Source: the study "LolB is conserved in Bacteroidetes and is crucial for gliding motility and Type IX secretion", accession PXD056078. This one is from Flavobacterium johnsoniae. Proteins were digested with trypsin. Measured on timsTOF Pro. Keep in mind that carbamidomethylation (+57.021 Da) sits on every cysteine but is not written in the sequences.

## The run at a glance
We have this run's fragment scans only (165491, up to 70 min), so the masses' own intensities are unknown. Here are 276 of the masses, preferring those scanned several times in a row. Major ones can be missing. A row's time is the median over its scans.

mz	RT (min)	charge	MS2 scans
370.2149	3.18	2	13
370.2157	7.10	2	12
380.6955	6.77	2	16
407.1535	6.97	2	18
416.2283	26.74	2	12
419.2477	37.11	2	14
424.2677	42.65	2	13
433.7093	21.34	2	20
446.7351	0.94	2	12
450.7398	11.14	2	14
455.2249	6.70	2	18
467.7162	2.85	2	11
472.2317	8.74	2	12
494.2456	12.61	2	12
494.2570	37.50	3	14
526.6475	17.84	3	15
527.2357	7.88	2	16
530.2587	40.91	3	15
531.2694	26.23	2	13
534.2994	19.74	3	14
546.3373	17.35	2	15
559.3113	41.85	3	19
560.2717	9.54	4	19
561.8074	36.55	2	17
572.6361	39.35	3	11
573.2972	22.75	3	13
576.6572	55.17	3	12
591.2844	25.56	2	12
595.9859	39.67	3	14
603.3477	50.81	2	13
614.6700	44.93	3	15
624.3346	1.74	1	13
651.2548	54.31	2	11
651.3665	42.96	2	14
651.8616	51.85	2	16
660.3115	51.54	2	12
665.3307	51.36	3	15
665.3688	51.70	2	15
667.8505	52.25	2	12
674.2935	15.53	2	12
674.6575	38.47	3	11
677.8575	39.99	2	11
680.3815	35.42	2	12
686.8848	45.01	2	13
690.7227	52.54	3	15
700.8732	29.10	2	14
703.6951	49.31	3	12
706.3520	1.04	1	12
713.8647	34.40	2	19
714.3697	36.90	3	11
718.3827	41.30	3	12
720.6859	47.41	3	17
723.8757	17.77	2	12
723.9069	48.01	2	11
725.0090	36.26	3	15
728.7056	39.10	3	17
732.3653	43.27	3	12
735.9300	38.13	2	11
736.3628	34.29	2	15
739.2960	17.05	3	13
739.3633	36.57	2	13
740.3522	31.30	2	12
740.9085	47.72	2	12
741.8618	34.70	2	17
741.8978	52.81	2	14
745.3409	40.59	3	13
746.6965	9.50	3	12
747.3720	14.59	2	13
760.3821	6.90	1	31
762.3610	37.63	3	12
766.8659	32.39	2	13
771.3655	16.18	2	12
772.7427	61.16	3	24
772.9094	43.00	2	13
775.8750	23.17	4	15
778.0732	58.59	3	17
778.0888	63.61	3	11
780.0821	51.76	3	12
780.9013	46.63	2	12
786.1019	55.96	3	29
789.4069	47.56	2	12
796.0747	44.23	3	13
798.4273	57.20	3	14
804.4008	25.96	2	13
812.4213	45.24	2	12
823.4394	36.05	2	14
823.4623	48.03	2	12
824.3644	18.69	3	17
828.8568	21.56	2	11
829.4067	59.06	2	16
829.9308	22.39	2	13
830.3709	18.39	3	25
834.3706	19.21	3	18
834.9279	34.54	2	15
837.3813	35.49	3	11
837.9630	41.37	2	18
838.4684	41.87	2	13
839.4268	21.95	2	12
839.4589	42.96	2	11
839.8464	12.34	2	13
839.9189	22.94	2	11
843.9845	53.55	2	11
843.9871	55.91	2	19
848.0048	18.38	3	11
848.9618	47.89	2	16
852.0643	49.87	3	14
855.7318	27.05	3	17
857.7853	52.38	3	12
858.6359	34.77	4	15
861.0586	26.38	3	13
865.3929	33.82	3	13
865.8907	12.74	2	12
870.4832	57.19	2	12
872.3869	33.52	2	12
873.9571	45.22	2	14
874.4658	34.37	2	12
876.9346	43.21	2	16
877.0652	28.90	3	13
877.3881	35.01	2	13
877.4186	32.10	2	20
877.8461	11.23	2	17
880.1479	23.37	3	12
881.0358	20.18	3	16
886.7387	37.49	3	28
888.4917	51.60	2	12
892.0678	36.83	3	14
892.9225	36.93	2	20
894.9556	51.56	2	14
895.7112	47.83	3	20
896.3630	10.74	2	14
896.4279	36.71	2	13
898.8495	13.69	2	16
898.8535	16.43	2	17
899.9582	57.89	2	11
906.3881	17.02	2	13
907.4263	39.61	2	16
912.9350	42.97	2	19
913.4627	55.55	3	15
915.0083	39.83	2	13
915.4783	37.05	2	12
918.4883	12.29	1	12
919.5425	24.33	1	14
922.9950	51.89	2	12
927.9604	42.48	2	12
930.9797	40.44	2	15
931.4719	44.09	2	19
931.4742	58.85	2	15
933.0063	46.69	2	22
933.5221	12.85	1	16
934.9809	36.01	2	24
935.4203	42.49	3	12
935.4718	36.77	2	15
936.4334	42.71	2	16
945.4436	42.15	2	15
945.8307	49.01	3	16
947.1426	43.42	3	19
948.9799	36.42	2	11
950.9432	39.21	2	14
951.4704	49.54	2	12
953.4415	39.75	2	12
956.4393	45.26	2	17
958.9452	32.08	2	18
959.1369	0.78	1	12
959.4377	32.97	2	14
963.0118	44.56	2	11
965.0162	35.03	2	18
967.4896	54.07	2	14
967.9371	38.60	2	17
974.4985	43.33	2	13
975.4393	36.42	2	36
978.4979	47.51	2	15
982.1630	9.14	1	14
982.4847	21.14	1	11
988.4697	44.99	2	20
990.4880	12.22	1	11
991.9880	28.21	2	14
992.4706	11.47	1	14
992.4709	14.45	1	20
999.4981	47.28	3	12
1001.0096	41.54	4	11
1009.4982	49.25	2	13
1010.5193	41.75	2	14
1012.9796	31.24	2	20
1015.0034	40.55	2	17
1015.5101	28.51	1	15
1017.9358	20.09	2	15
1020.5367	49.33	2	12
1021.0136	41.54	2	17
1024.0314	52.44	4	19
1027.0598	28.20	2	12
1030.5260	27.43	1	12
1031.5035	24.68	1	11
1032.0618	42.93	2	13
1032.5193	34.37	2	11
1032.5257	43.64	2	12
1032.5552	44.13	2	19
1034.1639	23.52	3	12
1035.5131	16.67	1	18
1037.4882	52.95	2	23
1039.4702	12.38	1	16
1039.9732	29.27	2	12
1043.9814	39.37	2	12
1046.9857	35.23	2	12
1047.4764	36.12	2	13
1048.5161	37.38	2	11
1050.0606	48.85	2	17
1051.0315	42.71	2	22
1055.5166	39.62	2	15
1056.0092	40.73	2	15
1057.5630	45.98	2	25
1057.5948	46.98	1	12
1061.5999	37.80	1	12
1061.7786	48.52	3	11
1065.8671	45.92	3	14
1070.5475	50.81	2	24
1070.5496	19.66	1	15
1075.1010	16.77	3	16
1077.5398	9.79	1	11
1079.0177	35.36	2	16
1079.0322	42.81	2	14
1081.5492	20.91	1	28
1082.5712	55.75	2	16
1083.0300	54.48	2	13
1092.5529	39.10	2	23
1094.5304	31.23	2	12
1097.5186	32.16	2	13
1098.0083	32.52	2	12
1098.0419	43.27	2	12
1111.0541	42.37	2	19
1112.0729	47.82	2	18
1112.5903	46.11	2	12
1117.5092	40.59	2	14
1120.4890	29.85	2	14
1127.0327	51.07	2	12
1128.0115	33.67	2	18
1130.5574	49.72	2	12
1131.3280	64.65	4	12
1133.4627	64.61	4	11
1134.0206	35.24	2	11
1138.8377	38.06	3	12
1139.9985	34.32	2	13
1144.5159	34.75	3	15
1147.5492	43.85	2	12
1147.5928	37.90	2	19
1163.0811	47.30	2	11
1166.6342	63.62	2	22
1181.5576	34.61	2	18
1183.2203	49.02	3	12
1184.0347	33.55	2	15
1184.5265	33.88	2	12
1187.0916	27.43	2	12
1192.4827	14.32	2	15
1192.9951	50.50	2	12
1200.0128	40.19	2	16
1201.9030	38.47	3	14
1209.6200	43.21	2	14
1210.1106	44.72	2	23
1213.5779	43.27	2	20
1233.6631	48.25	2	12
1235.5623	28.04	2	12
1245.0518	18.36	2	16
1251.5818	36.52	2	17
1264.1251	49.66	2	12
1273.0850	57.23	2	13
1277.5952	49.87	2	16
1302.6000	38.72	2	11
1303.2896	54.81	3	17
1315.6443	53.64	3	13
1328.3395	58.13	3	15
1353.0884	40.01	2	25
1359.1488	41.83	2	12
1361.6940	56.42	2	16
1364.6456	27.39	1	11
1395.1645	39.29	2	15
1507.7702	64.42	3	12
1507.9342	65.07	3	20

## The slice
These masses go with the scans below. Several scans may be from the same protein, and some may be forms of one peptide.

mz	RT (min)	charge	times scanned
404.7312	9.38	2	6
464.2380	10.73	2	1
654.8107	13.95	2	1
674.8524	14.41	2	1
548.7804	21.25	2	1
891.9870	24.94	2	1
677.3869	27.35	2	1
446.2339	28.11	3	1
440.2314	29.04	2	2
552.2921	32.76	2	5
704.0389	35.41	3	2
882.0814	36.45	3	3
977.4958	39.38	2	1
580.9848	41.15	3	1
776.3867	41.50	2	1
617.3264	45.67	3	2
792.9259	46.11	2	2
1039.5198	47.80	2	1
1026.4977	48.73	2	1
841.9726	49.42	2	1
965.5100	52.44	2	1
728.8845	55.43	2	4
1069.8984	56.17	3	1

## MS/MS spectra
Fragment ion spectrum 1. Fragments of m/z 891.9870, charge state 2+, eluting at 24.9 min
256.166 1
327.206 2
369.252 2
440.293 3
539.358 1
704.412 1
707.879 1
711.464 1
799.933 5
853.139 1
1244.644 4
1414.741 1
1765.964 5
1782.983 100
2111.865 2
First choice: AIALAVQNNQNLRTEK
Assignment confidence: 90%
Other possibilities: nothing close
Source protein: Cobalt-zinc-cadmium resistance protein CzcA (SAMN05444388_1253, A0A1M6Y2J2)
Peak identities: 256.166 [b3] | 369.252 [b4] | 440.293 [b5] | 539.358 [b6] | 707.879 [y12++] | 799.933 [y14++] | 1244.644 [y10] | 1414.741 [y12] | 1782.983 [prec]

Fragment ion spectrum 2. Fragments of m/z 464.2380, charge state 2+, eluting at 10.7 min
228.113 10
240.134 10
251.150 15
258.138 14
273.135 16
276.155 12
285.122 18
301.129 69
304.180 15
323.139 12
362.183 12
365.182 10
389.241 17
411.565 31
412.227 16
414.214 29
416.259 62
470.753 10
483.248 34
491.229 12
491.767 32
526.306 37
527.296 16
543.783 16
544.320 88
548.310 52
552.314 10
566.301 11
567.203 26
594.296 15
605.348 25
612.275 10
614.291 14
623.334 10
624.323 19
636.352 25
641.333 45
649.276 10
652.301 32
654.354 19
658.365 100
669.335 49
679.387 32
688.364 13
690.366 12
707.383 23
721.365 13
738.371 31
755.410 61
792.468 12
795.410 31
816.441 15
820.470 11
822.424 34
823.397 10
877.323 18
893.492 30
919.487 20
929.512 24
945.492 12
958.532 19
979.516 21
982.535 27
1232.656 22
First choice: DGPNQIQR
Assignment confidence: 99%
Other possibilities: nothing close
Source protein: Cobalt-zinc-cadmium resistance protein CzcA (SAMN05444388_1253, A0A1M6Y2J2)
Peak identities: 416.259 [y3] | 526.306 [y4-H2O] | 527.296 [y4-NH3] | 544.320 [y4] | 641.333 [y5-NH3] | 658.365 [y5] | 755.410 [y6] | 795.410 [y7-NH3]

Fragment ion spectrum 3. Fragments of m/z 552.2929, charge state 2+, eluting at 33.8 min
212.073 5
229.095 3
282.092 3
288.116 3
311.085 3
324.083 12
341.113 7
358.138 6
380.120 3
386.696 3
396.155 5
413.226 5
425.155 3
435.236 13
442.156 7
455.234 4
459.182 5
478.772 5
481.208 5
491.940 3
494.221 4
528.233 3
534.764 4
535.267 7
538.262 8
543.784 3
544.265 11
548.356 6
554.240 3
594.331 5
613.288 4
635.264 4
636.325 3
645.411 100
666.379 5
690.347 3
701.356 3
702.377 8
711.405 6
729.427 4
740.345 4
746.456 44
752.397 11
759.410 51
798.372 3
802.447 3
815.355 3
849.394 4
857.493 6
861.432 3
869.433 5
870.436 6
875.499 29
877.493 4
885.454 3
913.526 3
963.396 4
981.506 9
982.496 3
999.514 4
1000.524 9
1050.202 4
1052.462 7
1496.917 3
First choice: NNETPLFIR
Assignment confidence: 99%
Other possibilities: nothing close
Source protein: Cobalt-zinc-cadmium resistance protein CzcA (SAMN05444388_1253, A0A1M6Y2J2)
Peak identities: 229.095 [b2] | 341.113 [b3-NH3] | 358.138 [b3] | 442.156 [b4-NH3] | 459.182 [b4] | 543.784 [prec-NH3++] | 548.356 [y4] | 645.411 [y5] | 729.427 [y6-NH3] | 746.456 [y6] | 798.372 [b7-H2O] | 857.493 [y7-H2O] | 875.499 [y7]

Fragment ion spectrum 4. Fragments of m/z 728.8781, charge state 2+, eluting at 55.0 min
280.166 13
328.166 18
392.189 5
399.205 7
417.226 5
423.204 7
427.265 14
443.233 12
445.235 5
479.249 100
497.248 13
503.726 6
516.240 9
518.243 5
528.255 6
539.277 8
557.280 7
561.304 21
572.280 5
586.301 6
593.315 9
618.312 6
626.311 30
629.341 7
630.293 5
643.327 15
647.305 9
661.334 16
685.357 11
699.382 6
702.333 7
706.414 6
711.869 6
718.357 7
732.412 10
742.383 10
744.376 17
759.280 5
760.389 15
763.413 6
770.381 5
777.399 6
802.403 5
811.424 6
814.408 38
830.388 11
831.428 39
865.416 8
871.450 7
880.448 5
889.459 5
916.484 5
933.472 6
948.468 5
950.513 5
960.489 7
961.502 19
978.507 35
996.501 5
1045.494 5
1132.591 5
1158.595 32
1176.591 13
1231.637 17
First choice: FGISQNIAFPTVY
Assignment confidence: 85%
Other possibilities: anything else (15%)
Source protein: Cobalt-zinc-cadmium resistance protein CzcA (SAMN05444388_1253, A0A1M6Y2J2)
Peak identities: 479.249 [y4] | 516.240 [b5-NH3] | 626.311 [y5] | 647.305 [b6] | 742.383 [b7-H2O] | 760.389 [b7] | 814.408 [b8-NH3] | 831.428 [b8] | 960.489 [b9-H2O] | 978.507 [b9] | 1158.595 [b11-H2O] | 1176.591 [b11]

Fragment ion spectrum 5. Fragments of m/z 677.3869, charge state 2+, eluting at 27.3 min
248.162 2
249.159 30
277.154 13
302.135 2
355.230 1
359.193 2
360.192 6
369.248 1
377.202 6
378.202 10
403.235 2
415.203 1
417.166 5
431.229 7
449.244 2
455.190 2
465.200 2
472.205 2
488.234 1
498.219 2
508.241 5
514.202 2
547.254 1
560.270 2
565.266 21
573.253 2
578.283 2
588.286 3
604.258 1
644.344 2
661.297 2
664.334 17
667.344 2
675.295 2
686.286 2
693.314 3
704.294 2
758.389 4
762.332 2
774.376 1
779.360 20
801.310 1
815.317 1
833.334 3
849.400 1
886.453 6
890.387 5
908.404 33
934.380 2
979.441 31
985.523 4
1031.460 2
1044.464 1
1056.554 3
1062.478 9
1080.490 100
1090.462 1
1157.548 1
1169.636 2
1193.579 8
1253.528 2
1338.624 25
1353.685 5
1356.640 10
First choice: IALAVQNNQNLR
Assignment confidence: 90%
Other possibilities: nothing close
Source protein: Cobalt-zinc-cadmium resistance protein CzcA (SAMN05444388_1253, A0A1M6Y2J2)
Peak identities: 369.248 [b4] | 644.344 [y5] | 758.389 [y6] | 886.453 [y7] | 985.523 [y8] | 1056.554 [y9] | 1169.636 [y10]

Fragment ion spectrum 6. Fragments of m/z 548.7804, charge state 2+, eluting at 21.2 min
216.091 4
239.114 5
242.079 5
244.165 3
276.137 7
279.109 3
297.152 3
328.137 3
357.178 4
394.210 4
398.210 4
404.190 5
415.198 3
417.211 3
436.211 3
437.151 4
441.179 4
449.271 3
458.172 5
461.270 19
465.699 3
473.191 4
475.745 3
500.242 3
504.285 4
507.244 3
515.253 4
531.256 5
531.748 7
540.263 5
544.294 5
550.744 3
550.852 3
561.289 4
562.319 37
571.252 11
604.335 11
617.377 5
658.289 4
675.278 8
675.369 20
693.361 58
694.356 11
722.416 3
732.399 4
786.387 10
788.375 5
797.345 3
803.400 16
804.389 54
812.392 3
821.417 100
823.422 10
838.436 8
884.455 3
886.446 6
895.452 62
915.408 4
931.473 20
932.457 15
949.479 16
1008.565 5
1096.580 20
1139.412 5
First choice: FQQMTNLSK
Assignment confidence: 99%
Other possibilities: nothing close
Source protein: Cobalt-zinc-cadmium resistance protein CzcA (SAMN05444388_1253, A0A1M6Y2J2)
Peak identities: 276.137 [b2] | 404.190 [b3] | 461.270 [y4] | 540.263 [prec-NH3++] | 562.319 [y5] | 693.361 [y6] | 803.400 [y7-H2O] | 804.389 [y7-NH3] | 821.417 [y7] | 931.473 [y8-H2O] | 932.457 [y8-NH3] | 949.479 [y8]

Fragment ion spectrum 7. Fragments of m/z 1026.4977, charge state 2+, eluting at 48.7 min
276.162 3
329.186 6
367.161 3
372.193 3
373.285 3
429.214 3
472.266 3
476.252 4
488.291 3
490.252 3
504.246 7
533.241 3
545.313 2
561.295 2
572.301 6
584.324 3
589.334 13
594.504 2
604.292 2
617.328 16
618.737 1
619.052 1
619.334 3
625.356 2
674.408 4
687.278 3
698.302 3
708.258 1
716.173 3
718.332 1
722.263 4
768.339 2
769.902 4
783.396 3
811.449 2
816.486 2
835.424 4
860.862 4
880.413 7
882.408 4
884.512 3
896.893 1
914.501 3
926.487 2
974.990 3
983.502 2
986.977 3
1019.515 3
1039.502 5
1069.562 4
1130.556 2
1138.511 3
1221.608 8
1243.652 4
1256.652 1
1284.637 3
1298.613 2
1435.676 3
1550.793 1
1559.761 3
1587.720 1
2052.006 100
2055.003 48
First choice: LGGEFIPSLEEGDFAVDTR
Assignment confidence: 90%
Other possibilities: nothing close
Source protein: Cobalt-zinc-cadmium resistance protein CzcA (SAMN05444388_1253, A0A1M6Y2J2)
Peak identities: 276.162 [y2] | 476.252 [a5] | 504.246 [b5] | 561.295 [y5] | 589.334 [a6] | 617.328 [b6] | 718.332 [y13++] | 783.396 [b8-H2O] | 880.413 [y8] | 914.501 [b9] | 1138.511 [y10] | 1435.676 [y13]

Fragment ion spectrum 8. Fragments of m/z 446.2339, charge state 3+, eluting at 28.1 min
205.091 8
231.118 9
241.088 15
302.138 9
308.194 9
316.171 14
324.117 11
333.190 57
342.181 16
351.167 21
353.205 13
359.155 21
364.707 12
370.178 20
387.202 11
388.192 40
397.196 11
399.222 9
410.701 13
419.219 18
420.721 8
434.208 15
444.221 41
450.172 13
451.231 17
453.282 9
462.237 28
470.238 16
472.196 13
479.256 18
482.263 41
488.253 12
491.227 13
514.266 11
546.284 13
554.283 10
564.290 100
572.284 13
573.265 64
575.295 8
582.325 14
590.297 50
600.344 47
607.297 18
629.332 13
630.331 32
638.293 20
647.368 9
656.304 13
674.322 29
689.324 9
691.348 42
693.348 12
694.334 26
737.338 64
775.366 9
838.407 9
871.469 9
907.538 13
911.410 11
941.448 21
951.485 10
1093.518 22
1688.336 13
First choice: QKELFTQEWK
Assignment confidence: 99%
Other possibilities: nothing close
Source protein: Cobalt-zinc-cadmium resistance protein CzcA (SAMN05444388_1253, A0A1M6Y2J2)
Peak identities: 316.171 [y2-NH3] | 333.190 [y2] | 359.155 [internal TQE] | 410.701 [y6-H2O++] | 444.221 [y3-H2O] | 462.237 [y3] | 482.263 [b4-NH3] | 572.284 [y4-H2O] | 573.265 [y4-NH3] | 590.297 [y4] | 629.332 [b5-NH3] | 674.322 [y5-NH3] | 691.348 [y5] | 838.407 [y6] | 951.485 [y7]

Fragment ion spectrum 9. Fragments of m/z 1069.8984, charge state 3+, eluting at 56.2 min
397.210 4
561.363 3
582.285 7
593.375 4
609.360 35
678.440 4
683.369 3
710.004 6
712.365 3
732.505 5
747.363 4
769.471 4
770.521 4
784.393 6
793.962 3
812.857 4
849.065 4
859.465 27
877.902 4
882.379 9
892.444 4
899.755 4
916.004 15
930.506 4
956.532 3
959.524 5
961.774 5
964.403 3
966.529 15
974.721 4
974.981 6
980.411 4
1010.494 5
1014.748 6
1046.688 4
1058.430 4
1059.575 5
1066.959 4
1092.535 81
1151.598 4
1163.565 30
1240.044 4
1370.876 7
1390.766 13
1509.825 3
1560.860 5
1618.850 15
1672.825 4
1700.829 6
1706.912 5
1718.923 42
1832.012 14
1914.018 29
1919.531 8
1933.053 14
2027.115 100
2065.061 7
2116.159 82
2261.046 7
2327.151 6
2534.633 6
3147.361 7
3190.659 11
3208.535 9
First choice: LPIDAVPDITNNQVQVITIAPSFGATDIER
Assignment confidence: 60%
Other possibilities: anything else (40%)
Source protein: Cobalt-zinc-cadmium resistance protein CzcA (SAMN05444388_1253, A0A1M6Y2J2), if the peptide is right
Peak identities: 397.210 [internal PIDA] | 582.285 [y11++] | 609.360 [b6] | 859.465 [y16++] | 1092.535 [y10] | 1163.565 [y11] | 1618.850 [b15] | 1914.018 [b18-H2O] | 2027.115 [b19-H2O] | 2116.159 [b20]

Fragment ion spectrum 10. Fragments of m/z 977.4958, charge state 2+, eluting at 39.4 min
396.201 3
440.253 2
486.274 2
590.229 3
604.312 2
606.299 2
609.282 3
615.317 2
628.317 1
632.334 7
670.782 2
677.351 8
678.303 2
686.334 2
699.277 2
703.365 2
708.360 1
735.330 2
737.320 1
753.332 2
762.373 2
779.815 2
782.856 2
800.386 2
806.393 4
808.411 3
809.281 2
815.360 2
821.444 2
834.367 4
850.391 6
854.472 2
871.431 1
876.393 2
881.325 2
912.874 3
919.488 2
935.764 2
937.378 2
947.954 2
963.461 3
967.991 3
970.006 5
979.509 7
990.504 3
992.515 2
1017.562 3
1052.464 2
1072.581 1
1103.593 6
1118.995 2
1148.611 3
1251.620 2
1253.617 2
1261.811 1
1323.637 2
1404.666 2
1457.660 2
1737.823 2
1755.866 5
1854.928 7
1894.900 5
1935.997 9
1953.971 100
First choice: VVNTAFAGQSTGLVFEGEK
Assignment confidence: 90%
Other possibilities: nothing close
Source protein: Cobalt-zinc-cadmium resistance protein CzcA (SAMN05444388_1253, A0A1M6Y2J2)
Peak identities: 609.282 [y5] | 615.317 [b6-NH3] | 632.334 [b6] | 703.365 [b7] | 708.360 [y6] | 762.373 [y15-NH3++] | 821.444 [y7] | 871.431 [b9-NH3] | 979.509 [y9] | 1251.620 [y12] | 1737.823 [y17-H2O] | 1755.866 [y17] | 1854.928 [y18]

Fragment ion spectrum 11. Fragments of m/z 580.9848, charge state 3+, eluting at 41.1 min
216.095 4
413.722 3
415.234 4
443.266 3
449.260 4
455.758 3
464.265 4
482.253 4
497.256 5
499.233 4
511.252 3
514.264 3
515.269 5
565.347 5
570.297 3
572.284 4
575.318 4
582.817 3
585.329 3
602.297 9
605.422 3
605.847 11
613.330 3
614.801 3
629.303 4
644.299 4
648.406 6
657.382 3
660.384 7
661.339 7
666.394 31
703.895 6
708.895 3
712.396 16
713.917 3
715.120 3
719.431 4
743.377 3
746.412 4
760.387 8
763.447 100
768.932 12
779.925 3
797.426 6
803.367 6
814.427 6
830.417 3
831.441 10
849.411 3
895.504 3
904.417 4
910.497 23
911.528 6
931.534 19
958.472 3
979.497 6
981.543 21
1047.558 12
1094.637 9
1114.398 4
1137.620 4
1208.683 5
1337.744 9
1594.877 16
Against scan 4, the neutral mass is about 284.19 Da heavier. Recurring here: that scan's b7 and b8. Shifted by that mass: scan 4's y4 to 763.447 (y6 here), y5 to 910.497 (y7 here).
First choice: FGISQNIAFPTVYKR
Assignment confidence: 99%
Other possibilities: nothing close
Source protein: Cobalt-zinc-cadmium resistance protein CzcA (SAMN05444388_1253, A0A1M6Y2J2)
Peak identities: 455.758 [y7++] | 515.269 [b5-H2O] | 565.347 [y4] | 575.318 [prec-NH3+++] | 629.303 [b6-H2O] | 666.394 [y5] | 712.396 [y12++] | 743.377 [b7-NH3] | 746.412 [y6-NH3] | 760.387 [b7] | 763.447 [y6] | 768.932 [y13++] | 797.426 [y14++] | 831.441 [b8] | 910.497 [y7] | 981.543 [y8] | 1094.637 [y9] | 1208.683 [y10]

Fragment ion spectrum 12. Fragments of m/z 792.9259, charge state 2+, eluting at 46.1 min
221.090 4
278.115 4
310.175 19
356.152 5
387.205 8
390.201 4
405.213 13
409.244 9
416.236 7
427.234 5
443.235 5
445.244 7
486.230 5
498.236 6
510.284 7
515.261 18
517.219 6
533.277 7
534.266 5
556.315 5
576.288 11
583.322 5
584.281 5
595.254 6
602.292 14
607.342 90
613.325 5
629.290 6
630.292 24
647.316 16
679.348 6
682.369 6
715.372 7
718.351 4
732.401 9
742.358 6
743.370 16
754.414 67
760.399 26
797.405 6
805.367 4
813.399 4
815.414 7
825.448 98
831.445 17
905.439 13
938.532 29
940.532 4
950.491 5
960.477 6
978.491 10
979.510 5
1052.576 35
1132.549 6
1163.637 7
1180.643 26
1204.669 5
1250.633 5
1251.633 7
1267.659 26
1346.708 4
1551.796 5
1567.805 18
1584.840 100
Relative to scan 4, this peptide measures about 128.10 Da heavier. Shared peaks include scan 4's b6, b7, b8 and b9. Shifted by that mass: scan 4's y4 to 607.342 (y5 here), y5 to 754.414 (y6 here).
First choice: FGISQNIAFPTVYK
Assignment confidence: 99%
Other possibilities: nothing close
Source protein: Cobalt-zinc-cadmium resistance protein CzcA (SAMN05444388_1253, A0A1M6Y2J2)
Peak identities: 310.175 [y2] | 387.205 [b4-H2O] | 405.213 [b4] | 409.244 [y3] | 445.244 [internal FPTV] | 510.284 [y4] | 515.261 [b5-H2O] | 533.277 [b5] | 607.342 [y5] | 630.292 [b6-NH3] | 647.316 [b6] | 682.369 [y12-NH3++] | 732.401 [a7] | 743.370 [b7-NH3] | 754.414 [y6] | 760.399 [b7] | 825.448 [y7] | 831.445 [b8] | 938.532 [y8] | 960.477 [b9-H2O] | 978.491 [b9] | 1052.576 [y9] | 1180.643 [y10] | 1250.633 [y11-NH3] | 1251.633 [y11-NH3 isotope] | 1267.659 [y11] | 1584.840 [prec]

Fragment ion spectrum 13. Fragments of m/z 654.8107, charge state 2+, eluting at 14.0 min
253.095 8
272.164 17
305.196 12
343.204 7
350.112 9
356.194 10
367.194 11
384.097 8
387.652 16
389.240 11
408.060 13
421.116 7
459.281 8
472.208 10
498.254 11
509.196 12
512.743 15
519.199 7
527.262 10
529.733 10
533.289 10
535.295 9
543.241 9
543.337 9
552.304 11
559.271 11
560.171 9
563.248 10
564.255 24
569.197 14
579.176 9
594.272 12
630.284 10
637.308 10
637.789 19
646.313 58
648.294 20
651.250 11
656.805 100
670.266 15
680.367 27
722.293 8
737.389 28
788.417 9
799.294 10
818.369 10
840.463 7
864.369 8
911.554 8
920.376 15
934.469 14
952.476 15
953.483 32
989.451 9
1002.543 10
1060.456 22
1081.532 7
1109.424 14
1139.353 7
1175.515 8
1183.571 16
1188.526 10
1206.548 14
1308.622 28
First choice: NNQNTGGAYIEK
Assignment confidence: 90%
Other possibilities: nothing close
Source protein: Cobalt-zinc-cadmium resistance protein CzcA (SAMN05444388_1253, A0A1M6Y2J2)
Peak identities: 389.240 [y3] | 552.304 [y4] | 680.367 [y6] | 737.389 [y7] | 920.376 [b9] | 934.469 [y9-H2O] | 952.476 [y9] | 1308.622 [prec]

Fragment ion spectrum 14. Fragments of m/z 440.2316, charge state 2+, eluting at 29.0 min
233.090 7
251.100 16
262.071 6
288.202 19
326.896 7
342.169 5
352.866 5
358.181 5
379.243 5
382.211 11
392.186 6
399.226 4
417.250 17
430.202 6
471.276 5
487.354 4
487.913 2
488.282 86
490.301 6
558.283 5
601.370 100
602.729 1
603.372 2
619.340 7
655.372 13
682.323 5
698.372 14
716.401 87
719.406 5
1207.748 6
First choice: YDIAELR
Assignment confidence: 99%
Other possibilities: nothing close
Source protein: Cobalt-zinc-cadmium resistance protein CzcA (SAMN05444388_1253, A0A1M6Y2J2)
Peak identities: 251.100 [a2] | 288.202 [y2] | 392.186 [b3] | 417.250 [y3] | 488.282 [y4] | 601.370 [y5] | 716.401 [y6]

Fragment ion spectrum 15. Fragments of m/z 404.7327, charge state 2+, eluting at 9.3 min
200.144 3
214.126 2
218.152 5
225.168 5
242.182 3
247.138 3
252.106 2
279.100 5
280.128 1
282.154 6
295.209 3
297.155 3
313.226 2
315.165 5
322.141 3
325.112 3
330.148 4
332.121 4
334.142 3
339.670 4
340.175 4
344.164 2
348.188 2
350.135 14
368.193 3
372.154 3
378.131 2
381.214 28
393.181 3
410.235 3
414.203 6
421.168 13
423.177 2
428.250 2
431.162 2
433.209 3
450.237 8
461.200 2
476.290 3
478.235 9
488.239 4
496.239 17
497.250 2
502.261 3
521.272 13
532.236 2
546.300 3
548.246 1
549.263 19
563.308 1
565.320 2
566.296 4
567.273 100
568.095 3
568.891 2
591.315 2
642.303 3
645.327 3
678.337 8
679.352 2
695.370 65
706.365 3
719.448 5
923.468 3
First choice: LKADYAK
Assignment confidence: 98%
Other possibilities: nothing close
Source protein: Cobalt-zinc-cadmium resistance protein CzcA (SAMN05444388_1253, A0A1M6Y2J2)
Peak identities: 218.152 [y2] | 242.182 [b2] | 295.209 [b3-H2O] | 313.226 [b3] | 315.165 [internal KAD] | 339.670 [y6-NH3++] | 348.188 [y6++] | 350.135 [internal ADY] | 381.214 [y3] | 410.235 [b4-H2O] | 421.168 [internal ADYA] | 428.250 [b4] | 478.235 [y4-H2O] | 496.239 [y4] | 549.263 [y5-H2O] | 567.273 [y5] | 591.315 [b5] | 645.327 [b6-NH3] | 678.337 [y6-NH3] | 695.370 [y6]

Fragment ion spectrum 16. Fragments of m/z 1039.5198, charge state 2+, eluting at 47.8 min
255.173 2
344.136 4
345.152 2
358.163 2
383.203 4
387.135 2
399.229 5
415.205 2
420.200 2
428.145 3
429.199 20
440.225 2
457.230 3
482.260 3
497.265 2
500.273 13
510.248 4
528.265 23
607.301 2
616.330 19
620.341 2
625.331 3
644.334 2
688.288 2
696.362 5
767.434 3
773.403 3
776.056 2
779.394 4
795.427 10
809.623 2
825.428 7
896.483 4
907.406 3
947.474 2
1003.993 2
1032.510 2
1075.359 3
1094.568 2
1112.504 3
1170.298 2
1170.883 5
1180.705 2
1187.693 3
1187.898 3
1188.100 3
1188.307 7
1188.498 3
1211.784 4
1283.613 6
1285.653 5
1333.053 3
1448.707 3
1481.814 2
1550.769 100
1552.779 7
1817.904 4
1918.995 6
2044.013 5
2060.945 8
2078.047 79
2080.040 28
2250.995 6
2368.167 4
First choice: ALEDVPGITAGFQYPVNMR
Assignment confidence: 99%
Other possibilities: nothing close
Source protein: Cobalt-zinc-cadmium resistance protein CzcA (SAMN05444388_1253, A0A1M6Y2J2)
Peak identities: 358.163 [internal LED] | 420.200 [y3] | 429.199 [b4] | 457.230 [internal LEDV] | 500.273 [a5] | 510.248 [b5-H2O] | 528.265 [b5] | 607.301 [b6-H2O] | 616.330 [y5] | 625.331 [b6] | 767.434 [a8] | 779.394 [y6] | 795.427 [b8] | 825.428 [y15++] | 896.483 [b9] | 947.474 [y17++] | 1003.993 [y18++] | 1283.613 [y11] | 1550.769 [y14] | 2078.047 [prec]

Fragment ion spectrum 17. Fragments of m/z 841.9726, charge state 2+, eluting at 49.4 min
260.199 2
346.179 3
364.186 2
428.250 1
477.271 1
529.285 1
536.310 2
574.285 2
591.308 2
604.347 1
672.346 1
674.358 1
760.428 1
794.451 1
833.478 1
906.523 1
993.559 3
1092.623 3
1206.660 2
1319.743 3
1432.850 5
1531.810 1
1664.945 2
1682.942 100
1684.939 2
First choice: YSLLNVSLKEFELK
Assignment confidence: 99%
Other possibilities: nothing close
Source protein: Cobalt-zinc-cadmium resistance protein CzcA (SAMN05444388_1253, A0A1M6Y2J2)
Peak identities: 260.199 [y2] | 346.179 [b3-H2O] | 364.186 [b3] | 428.250 [internal SLLN] | 477.271 [b4] | 536.310 [y4] | 574.285 [b5-NH3] | 591.308 [b5] | 760.428 [y13++] | 906.523 [y7] | 993.559 [y8] | 1092.623 [y9] | 1206.660 [y10] | 1319.743 [y11] | 1432.850 [y12]

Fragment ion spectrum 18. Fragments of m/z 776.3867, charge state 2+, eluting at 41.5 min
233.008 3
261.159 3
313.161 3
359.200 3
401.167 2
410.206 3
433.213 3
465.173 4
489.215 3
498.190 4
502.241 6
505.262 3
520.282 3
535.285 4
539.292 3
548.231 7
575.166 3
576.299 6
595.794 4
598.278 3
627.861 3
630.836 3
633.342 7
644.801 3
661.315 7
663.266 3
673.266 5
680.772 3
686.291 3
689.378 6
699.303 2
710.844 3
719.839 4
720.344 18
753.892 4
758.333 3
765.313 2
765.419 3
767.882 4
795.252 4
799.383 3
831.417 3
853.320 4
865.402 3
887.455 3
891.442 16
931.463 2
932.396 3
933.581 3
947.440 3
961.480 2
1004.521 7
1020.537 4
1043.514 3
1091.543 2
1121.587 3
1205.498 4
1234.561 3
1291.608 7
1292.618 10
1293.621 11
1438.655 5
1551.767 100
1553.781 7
First choice: IFGDDLDSLAATADK
Assignment confidence: 99%
Other possibilities: nothing close
Source protein: Cobalt-zinc-cadmium resistance protein CzcA (SAMN05444388_1253, A0A1M6Y2J2)
Peak identities: 261.159 [b2] | 401.167 [internal GDDL] | 433.213 [b4] | 505.262 [y5] | 548.231 [b5] | 576.299 [y6] | 661.315 [b6] | 689.378 [y7] | 710.844 [y14-H2O++] | 719.839 [y14++] | 758.333 [b7-H2O] | 767.882 [prec-NH3++] | 891.442 [y9] | 1004.521 [y10] | 1234.561 [y12] | 1291.608 [y13] | 1292.618 [y13 isotope] | 1293.621 [y13 2nd isotope] | 1438.655 [y14]

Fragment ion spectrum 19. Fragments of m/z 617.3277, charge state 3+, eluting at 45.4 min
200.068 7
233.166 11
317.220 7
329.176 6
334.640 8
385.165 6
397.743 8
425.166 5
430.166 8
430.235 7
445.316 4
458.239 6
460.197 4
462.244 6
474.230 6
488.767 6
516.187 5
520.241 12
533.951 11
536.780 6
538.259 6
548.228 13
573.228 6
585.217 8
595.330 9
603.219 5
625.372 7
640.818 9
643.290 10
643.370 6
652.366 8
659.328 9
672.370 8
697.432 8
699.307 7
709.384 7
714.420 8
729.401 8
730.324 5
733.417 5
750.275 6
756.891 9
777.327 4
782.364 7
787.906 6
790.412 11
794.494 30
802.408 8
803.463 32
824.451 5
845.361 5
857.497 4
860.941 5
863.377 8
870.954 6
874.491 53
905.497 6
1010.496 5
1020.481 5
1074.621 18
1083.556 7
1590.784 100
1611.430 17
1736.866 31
Against scan 18, the neutral mass is about 298.20 Da heavier. Shared peaks include scan 18's b5. Shifted by that mass: that scan's y5 to 803.463 (y8 here), y6 to 874.491 (y9 here), y14 to 1736.866 (y17 here).
First choice: IFGDDLDSLAATADKLGK
Assignment confidence: 99%
Other possibilities: nothing close
Source protein: Cobalt-zinc-cadmium resistance protein CzcA (SAMN05444388_1253, A0A1M6Y2J2)
Peak identities: 233.166 [a2] | 317.220 [y3] | 445.316 [y4] | 520.241 [a5] | 548.228 [b5] | 595.330 [y12++] | 709.384 [y14++] | 714.420 [y7-H2O] | 803.463 [y8] | 845.361 [b8-H2O] | 863.377 [b8] | 874.491 [y9] | 1074.621 [y11] | 1736.866 [y17]

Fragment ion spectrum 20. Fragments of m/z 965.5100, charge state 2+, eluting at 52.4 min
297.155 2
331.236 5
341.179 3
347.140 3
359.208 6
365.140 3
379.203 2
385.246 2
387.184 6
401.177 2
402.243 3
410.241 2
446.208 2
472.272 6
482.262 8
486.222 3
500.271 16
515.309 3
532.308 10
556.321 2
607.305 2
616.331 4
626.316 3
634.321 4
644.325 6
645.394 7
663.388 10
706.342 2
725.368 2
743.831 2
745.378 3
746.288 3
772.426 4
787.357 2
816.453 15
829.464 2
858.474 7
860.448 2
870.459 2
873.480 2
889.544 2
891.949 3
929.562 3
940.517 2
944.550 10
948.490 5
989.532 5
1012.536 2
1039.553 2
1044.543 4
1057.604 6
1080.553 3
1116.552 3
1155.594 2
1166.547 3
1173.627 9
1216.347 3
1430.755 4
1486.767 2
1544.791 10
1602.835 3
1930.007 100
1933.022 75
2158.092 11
First choice: SEGLIGSLEDIGNISIANK
Assignment confidence: 90%
Other possibilities: nothing close
Source protein: Cobalt-zinc-cadmium resistance protein CzcA (SAMN05444388_1253, A0A1M6Y2J2)
Peak identities: 387.184 [b4] | 482.262 [b5-H2O] | 500.271 [b5] | 532.308 [y5] | 616.331 [a7] | 626.316 [b7-H2O] | 644.325 [b7] | 645.394 [y6] | 772.426 [y15++] | 816.453 [y8] | 1155.594 [y11-H2O] | 1173.627 [y11] | 1430.755 [y14] | 1930.007 [prec]

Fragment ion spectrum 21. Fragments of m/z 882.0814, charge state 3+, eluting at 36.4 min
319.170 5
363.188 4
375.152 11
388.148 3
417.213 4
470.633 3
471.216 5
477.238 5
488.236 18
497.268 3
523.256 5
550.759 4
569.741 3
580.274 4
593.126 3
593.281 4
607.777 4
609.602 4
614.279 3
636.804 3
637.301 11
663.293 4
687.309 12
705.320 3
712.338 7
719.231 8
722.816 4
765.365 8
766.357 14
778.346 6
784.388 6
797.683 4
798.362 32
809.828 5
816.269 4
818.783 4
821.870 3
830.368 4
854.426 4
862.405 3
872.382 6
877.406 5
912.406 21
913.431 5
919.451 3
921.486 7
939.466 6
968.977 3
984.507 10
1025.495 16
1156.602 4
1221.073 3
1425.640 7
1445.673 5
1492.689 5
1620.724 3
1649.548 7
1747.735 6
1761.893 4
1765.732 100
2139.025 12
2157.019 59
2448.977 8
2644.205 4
First choice: TSADIPQTGITADYGQINSAYNDTK
Assignment confidence: 90%
Other possibilities: nothing close
Source protein: Cobalt-zinc-cadmium resistance protein CzcA (SAMN05444388_1253, A0A1M6Y2J2)
Peak identities: 363.188 [y3] | 375.152 [b4] | 477.238 [y4] | 488.236 [b5] | 798.362 [y7] | 821.870 [y15-H2O++] | 912.406 [y8] | 984.507 [b10] | 1025.495 [y9] | 1156.602 [b12] | 2139.025 [y20-H2O] | 2157.019 [y20]

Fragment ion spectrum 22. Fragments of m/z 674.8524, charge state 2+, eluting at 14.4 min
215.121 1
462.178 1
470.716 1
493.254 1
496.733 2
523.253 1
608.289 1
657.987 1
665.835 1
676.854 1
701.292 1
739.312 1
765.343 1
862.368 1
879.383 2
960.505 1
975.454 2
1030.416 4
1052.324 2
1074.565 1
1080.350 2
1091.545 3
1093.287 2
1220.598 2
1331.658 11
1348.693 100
First choice: KEMNNTVIGSAGK
Assignment confidence: 90%
Other possibilities: nothing close
Source protein: Cobalt-zinc-cadmium resistance protein CzcA (SAMN05444388_1253, A0A1M6Y2J2)
Peak identities: 665.835 [prec-H2O++] | 701.292 [b6-NH3] | 960.505 [y10] | 1091.545 [y11] | 1220.598 [y12] | 1348.693 [prec]

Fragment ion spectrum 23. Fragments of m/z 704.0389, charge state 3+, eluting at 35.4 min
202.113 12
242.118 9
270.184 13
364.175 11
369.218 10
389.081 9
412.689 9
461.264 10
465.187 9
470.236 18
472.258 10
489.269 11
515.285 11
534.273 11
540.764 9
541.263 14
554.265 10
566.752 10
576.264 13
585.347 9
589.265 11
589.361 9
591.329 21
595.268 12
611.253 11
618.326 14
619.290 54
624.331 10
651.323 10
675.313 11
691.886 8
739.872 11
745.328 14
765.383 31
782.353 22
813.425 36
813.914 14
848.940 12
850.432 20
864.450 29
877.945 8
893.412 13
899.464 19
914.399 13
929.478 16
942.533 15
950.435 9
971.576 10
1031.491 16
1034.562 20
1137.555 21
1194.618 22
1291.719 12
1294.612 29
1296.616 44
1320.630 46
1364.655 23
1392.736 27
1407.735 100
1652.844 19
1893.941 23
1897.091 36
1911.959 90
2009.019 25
Compared with scan 10, the neutral mass is about 156.12 Da heavier. Moved by the same mass: that scan's y5 to 765.383 (y6 here), y12 to 1407.735 (y13 here), y17 to 1911.959 (y18 here).
First choice: VVNTAFAGQSTGLVFEGEKR
Assignment confidence: 99%
Other possibilities: nothing close
Source protein: Cobalt-zinc-cadmium resistance protein CzcA (SAMN05444388_1253, A0A1M6Y2J2)
Peak identities: 270.184 [internal GLV] | 472.258 [y4-NH3] | 489.269 [y4] | 618.326 [y5] | 739.872 [y14++] | 765.383 [y6] | 813.425 [y15++] | 848.940 [y16++] | 864.450 [y7] | 899.464 [y17++] | 1034.562 [y9] | 1407.735 [y13] | 1893.941 [y18-H2O] | 1911.959 [y18]

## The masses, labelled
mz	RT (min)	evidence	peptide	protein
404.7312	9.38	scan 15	LKADYAK	Cobalt-zinc-cadmium resistance protein CzcA (A0A1M6Y2J2)
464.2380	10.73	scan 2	DGPNQIQR	Cobalt-zinc-cadmium resistance protein CzcA (A0A1M6Y2J2)
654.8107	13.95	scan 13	NNQNTGGAYIEK	Cobalt-zinc-cadmium resistance protein CzcA (A0A1M6Y2J2)
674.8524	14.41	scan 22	KEMNNTVIGSAGK	Cobalt-zinc-cadmium resistance protein CzcA (A0A1M6Y2J2)
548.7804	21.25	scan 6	FQQMTNLSK	Cobalt-zinc-cadmium resistance protein CzcA (A0A1M6Y2J2)
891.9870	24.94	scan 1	AIALAVQNNQNLRTEK	Cobalt-zinc-cadmium resistance protein CzcA (A0A1M6Y2J2)
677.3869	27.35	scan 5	IALAVQNNQNLR	Cobalt-zinc-cadmium resistance protein CzcA (A0A1M6Y2J2)
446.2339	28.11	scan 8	QKELFTQEWK	Cobalt-zinc-cadmium resistance protein CzcA (A0A1M6Y2J2)
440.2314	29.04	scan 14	YDIAELR	Cobalt-zinc-cadmium resistance protein CzcA (A0A1M6Y2J2)
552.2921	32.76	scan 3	NNETPLFIR	Cobalt-zinc-cadmium resistance protein CzcA (A0A1M6Y2J2)
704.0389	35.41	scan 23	VVNTAFAGQSTGLVFEGEKR	Cobalt-zinc-cadmium resistance protein CzcA (A0A1M6Y2J2)
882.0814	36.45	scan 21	TSADIPQTGITADYGQINSAYNDTK	Cobalt-zinc-cadmium resistance protein CzcA (A0A1M6Y2J2)
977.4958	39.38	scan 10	VVNTAFAGQSTGLVFEGEK	Cobalt-zinc-cadmium resistance protein CzcA (A0A1M6Y2J2)
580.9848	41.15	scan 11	FGISQNIAFPTVYKR	Cobalt-zinc-cadmium resistance protein CzcA (A0A1M6Y2J2)
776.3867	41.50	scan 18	IFGDDLDSLAATADK	Cobalt-zinc-cadmium resistance protein CzcA (A0A1M6Y2J2)
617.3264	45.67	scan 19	IFGDDLDSLAATADKLGK	Cobalt-zinc-cadmium resistance protein CzcA (A0A1M6Y2J2)
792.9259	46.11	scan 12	FGISQNIAFPTVYK	Cobalt-zinc-cadmium resistance protein CzcA (A0A1M6Y2J2)
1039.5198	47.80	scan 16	ALEDVPGITAGFQYPVNMR	Cobalt-zinc-cadmium resistance protein CzcA (A0A1M6Y2J2)
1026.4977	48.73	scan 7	LGGEFIPSLEEGDFAVDTR	Cobalt-zinc-cadmium resistance protein CzcA (A0A1M6Y2J2)
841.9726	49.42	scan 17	YSLLNVSLKEFELK	Cobalt-zinc-cadmium resistance protein CzcA (A0A1M6Y2J2)
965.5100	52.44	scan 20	SEGLIGSLEDIGNISIANK	Cobalt-zinc-cadmium resistance protein CzcA (A0A1M6Y2J2)
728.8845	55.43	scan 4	FGISQNIAFPTVY	Cobalt-zinc-cadmium resistance protein CzcA (A0A1M6Y2J2)
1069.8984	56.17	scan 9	LPIDAVPDITNNQVQVITIAPSFGATDIER (uncertain)	Cobalt-zinc-cadmium resistance protein CzcA (A0A1M6Y2J2), if the peptide is right

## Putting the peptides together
- Scans 1, 2, 3, 4, 5, 6, 7, 8, 10, 11, 12, 13, 14, 15, 16, 17, 18, 19, 20, 21, 22 and 23: 22 peptides of Cobalt-zinc-cadmium resistance protein CzcA (SAMN05444388_1253, A0A1M6Y2J2). These scans cover residues 155-161, 217-228, 237-264, 426-447, 561-579, 657-675, 691-708, 752-771, 814-821, 1075-1097 and 1102-1165 of its 1446 residues. Scan 9 may belong here too.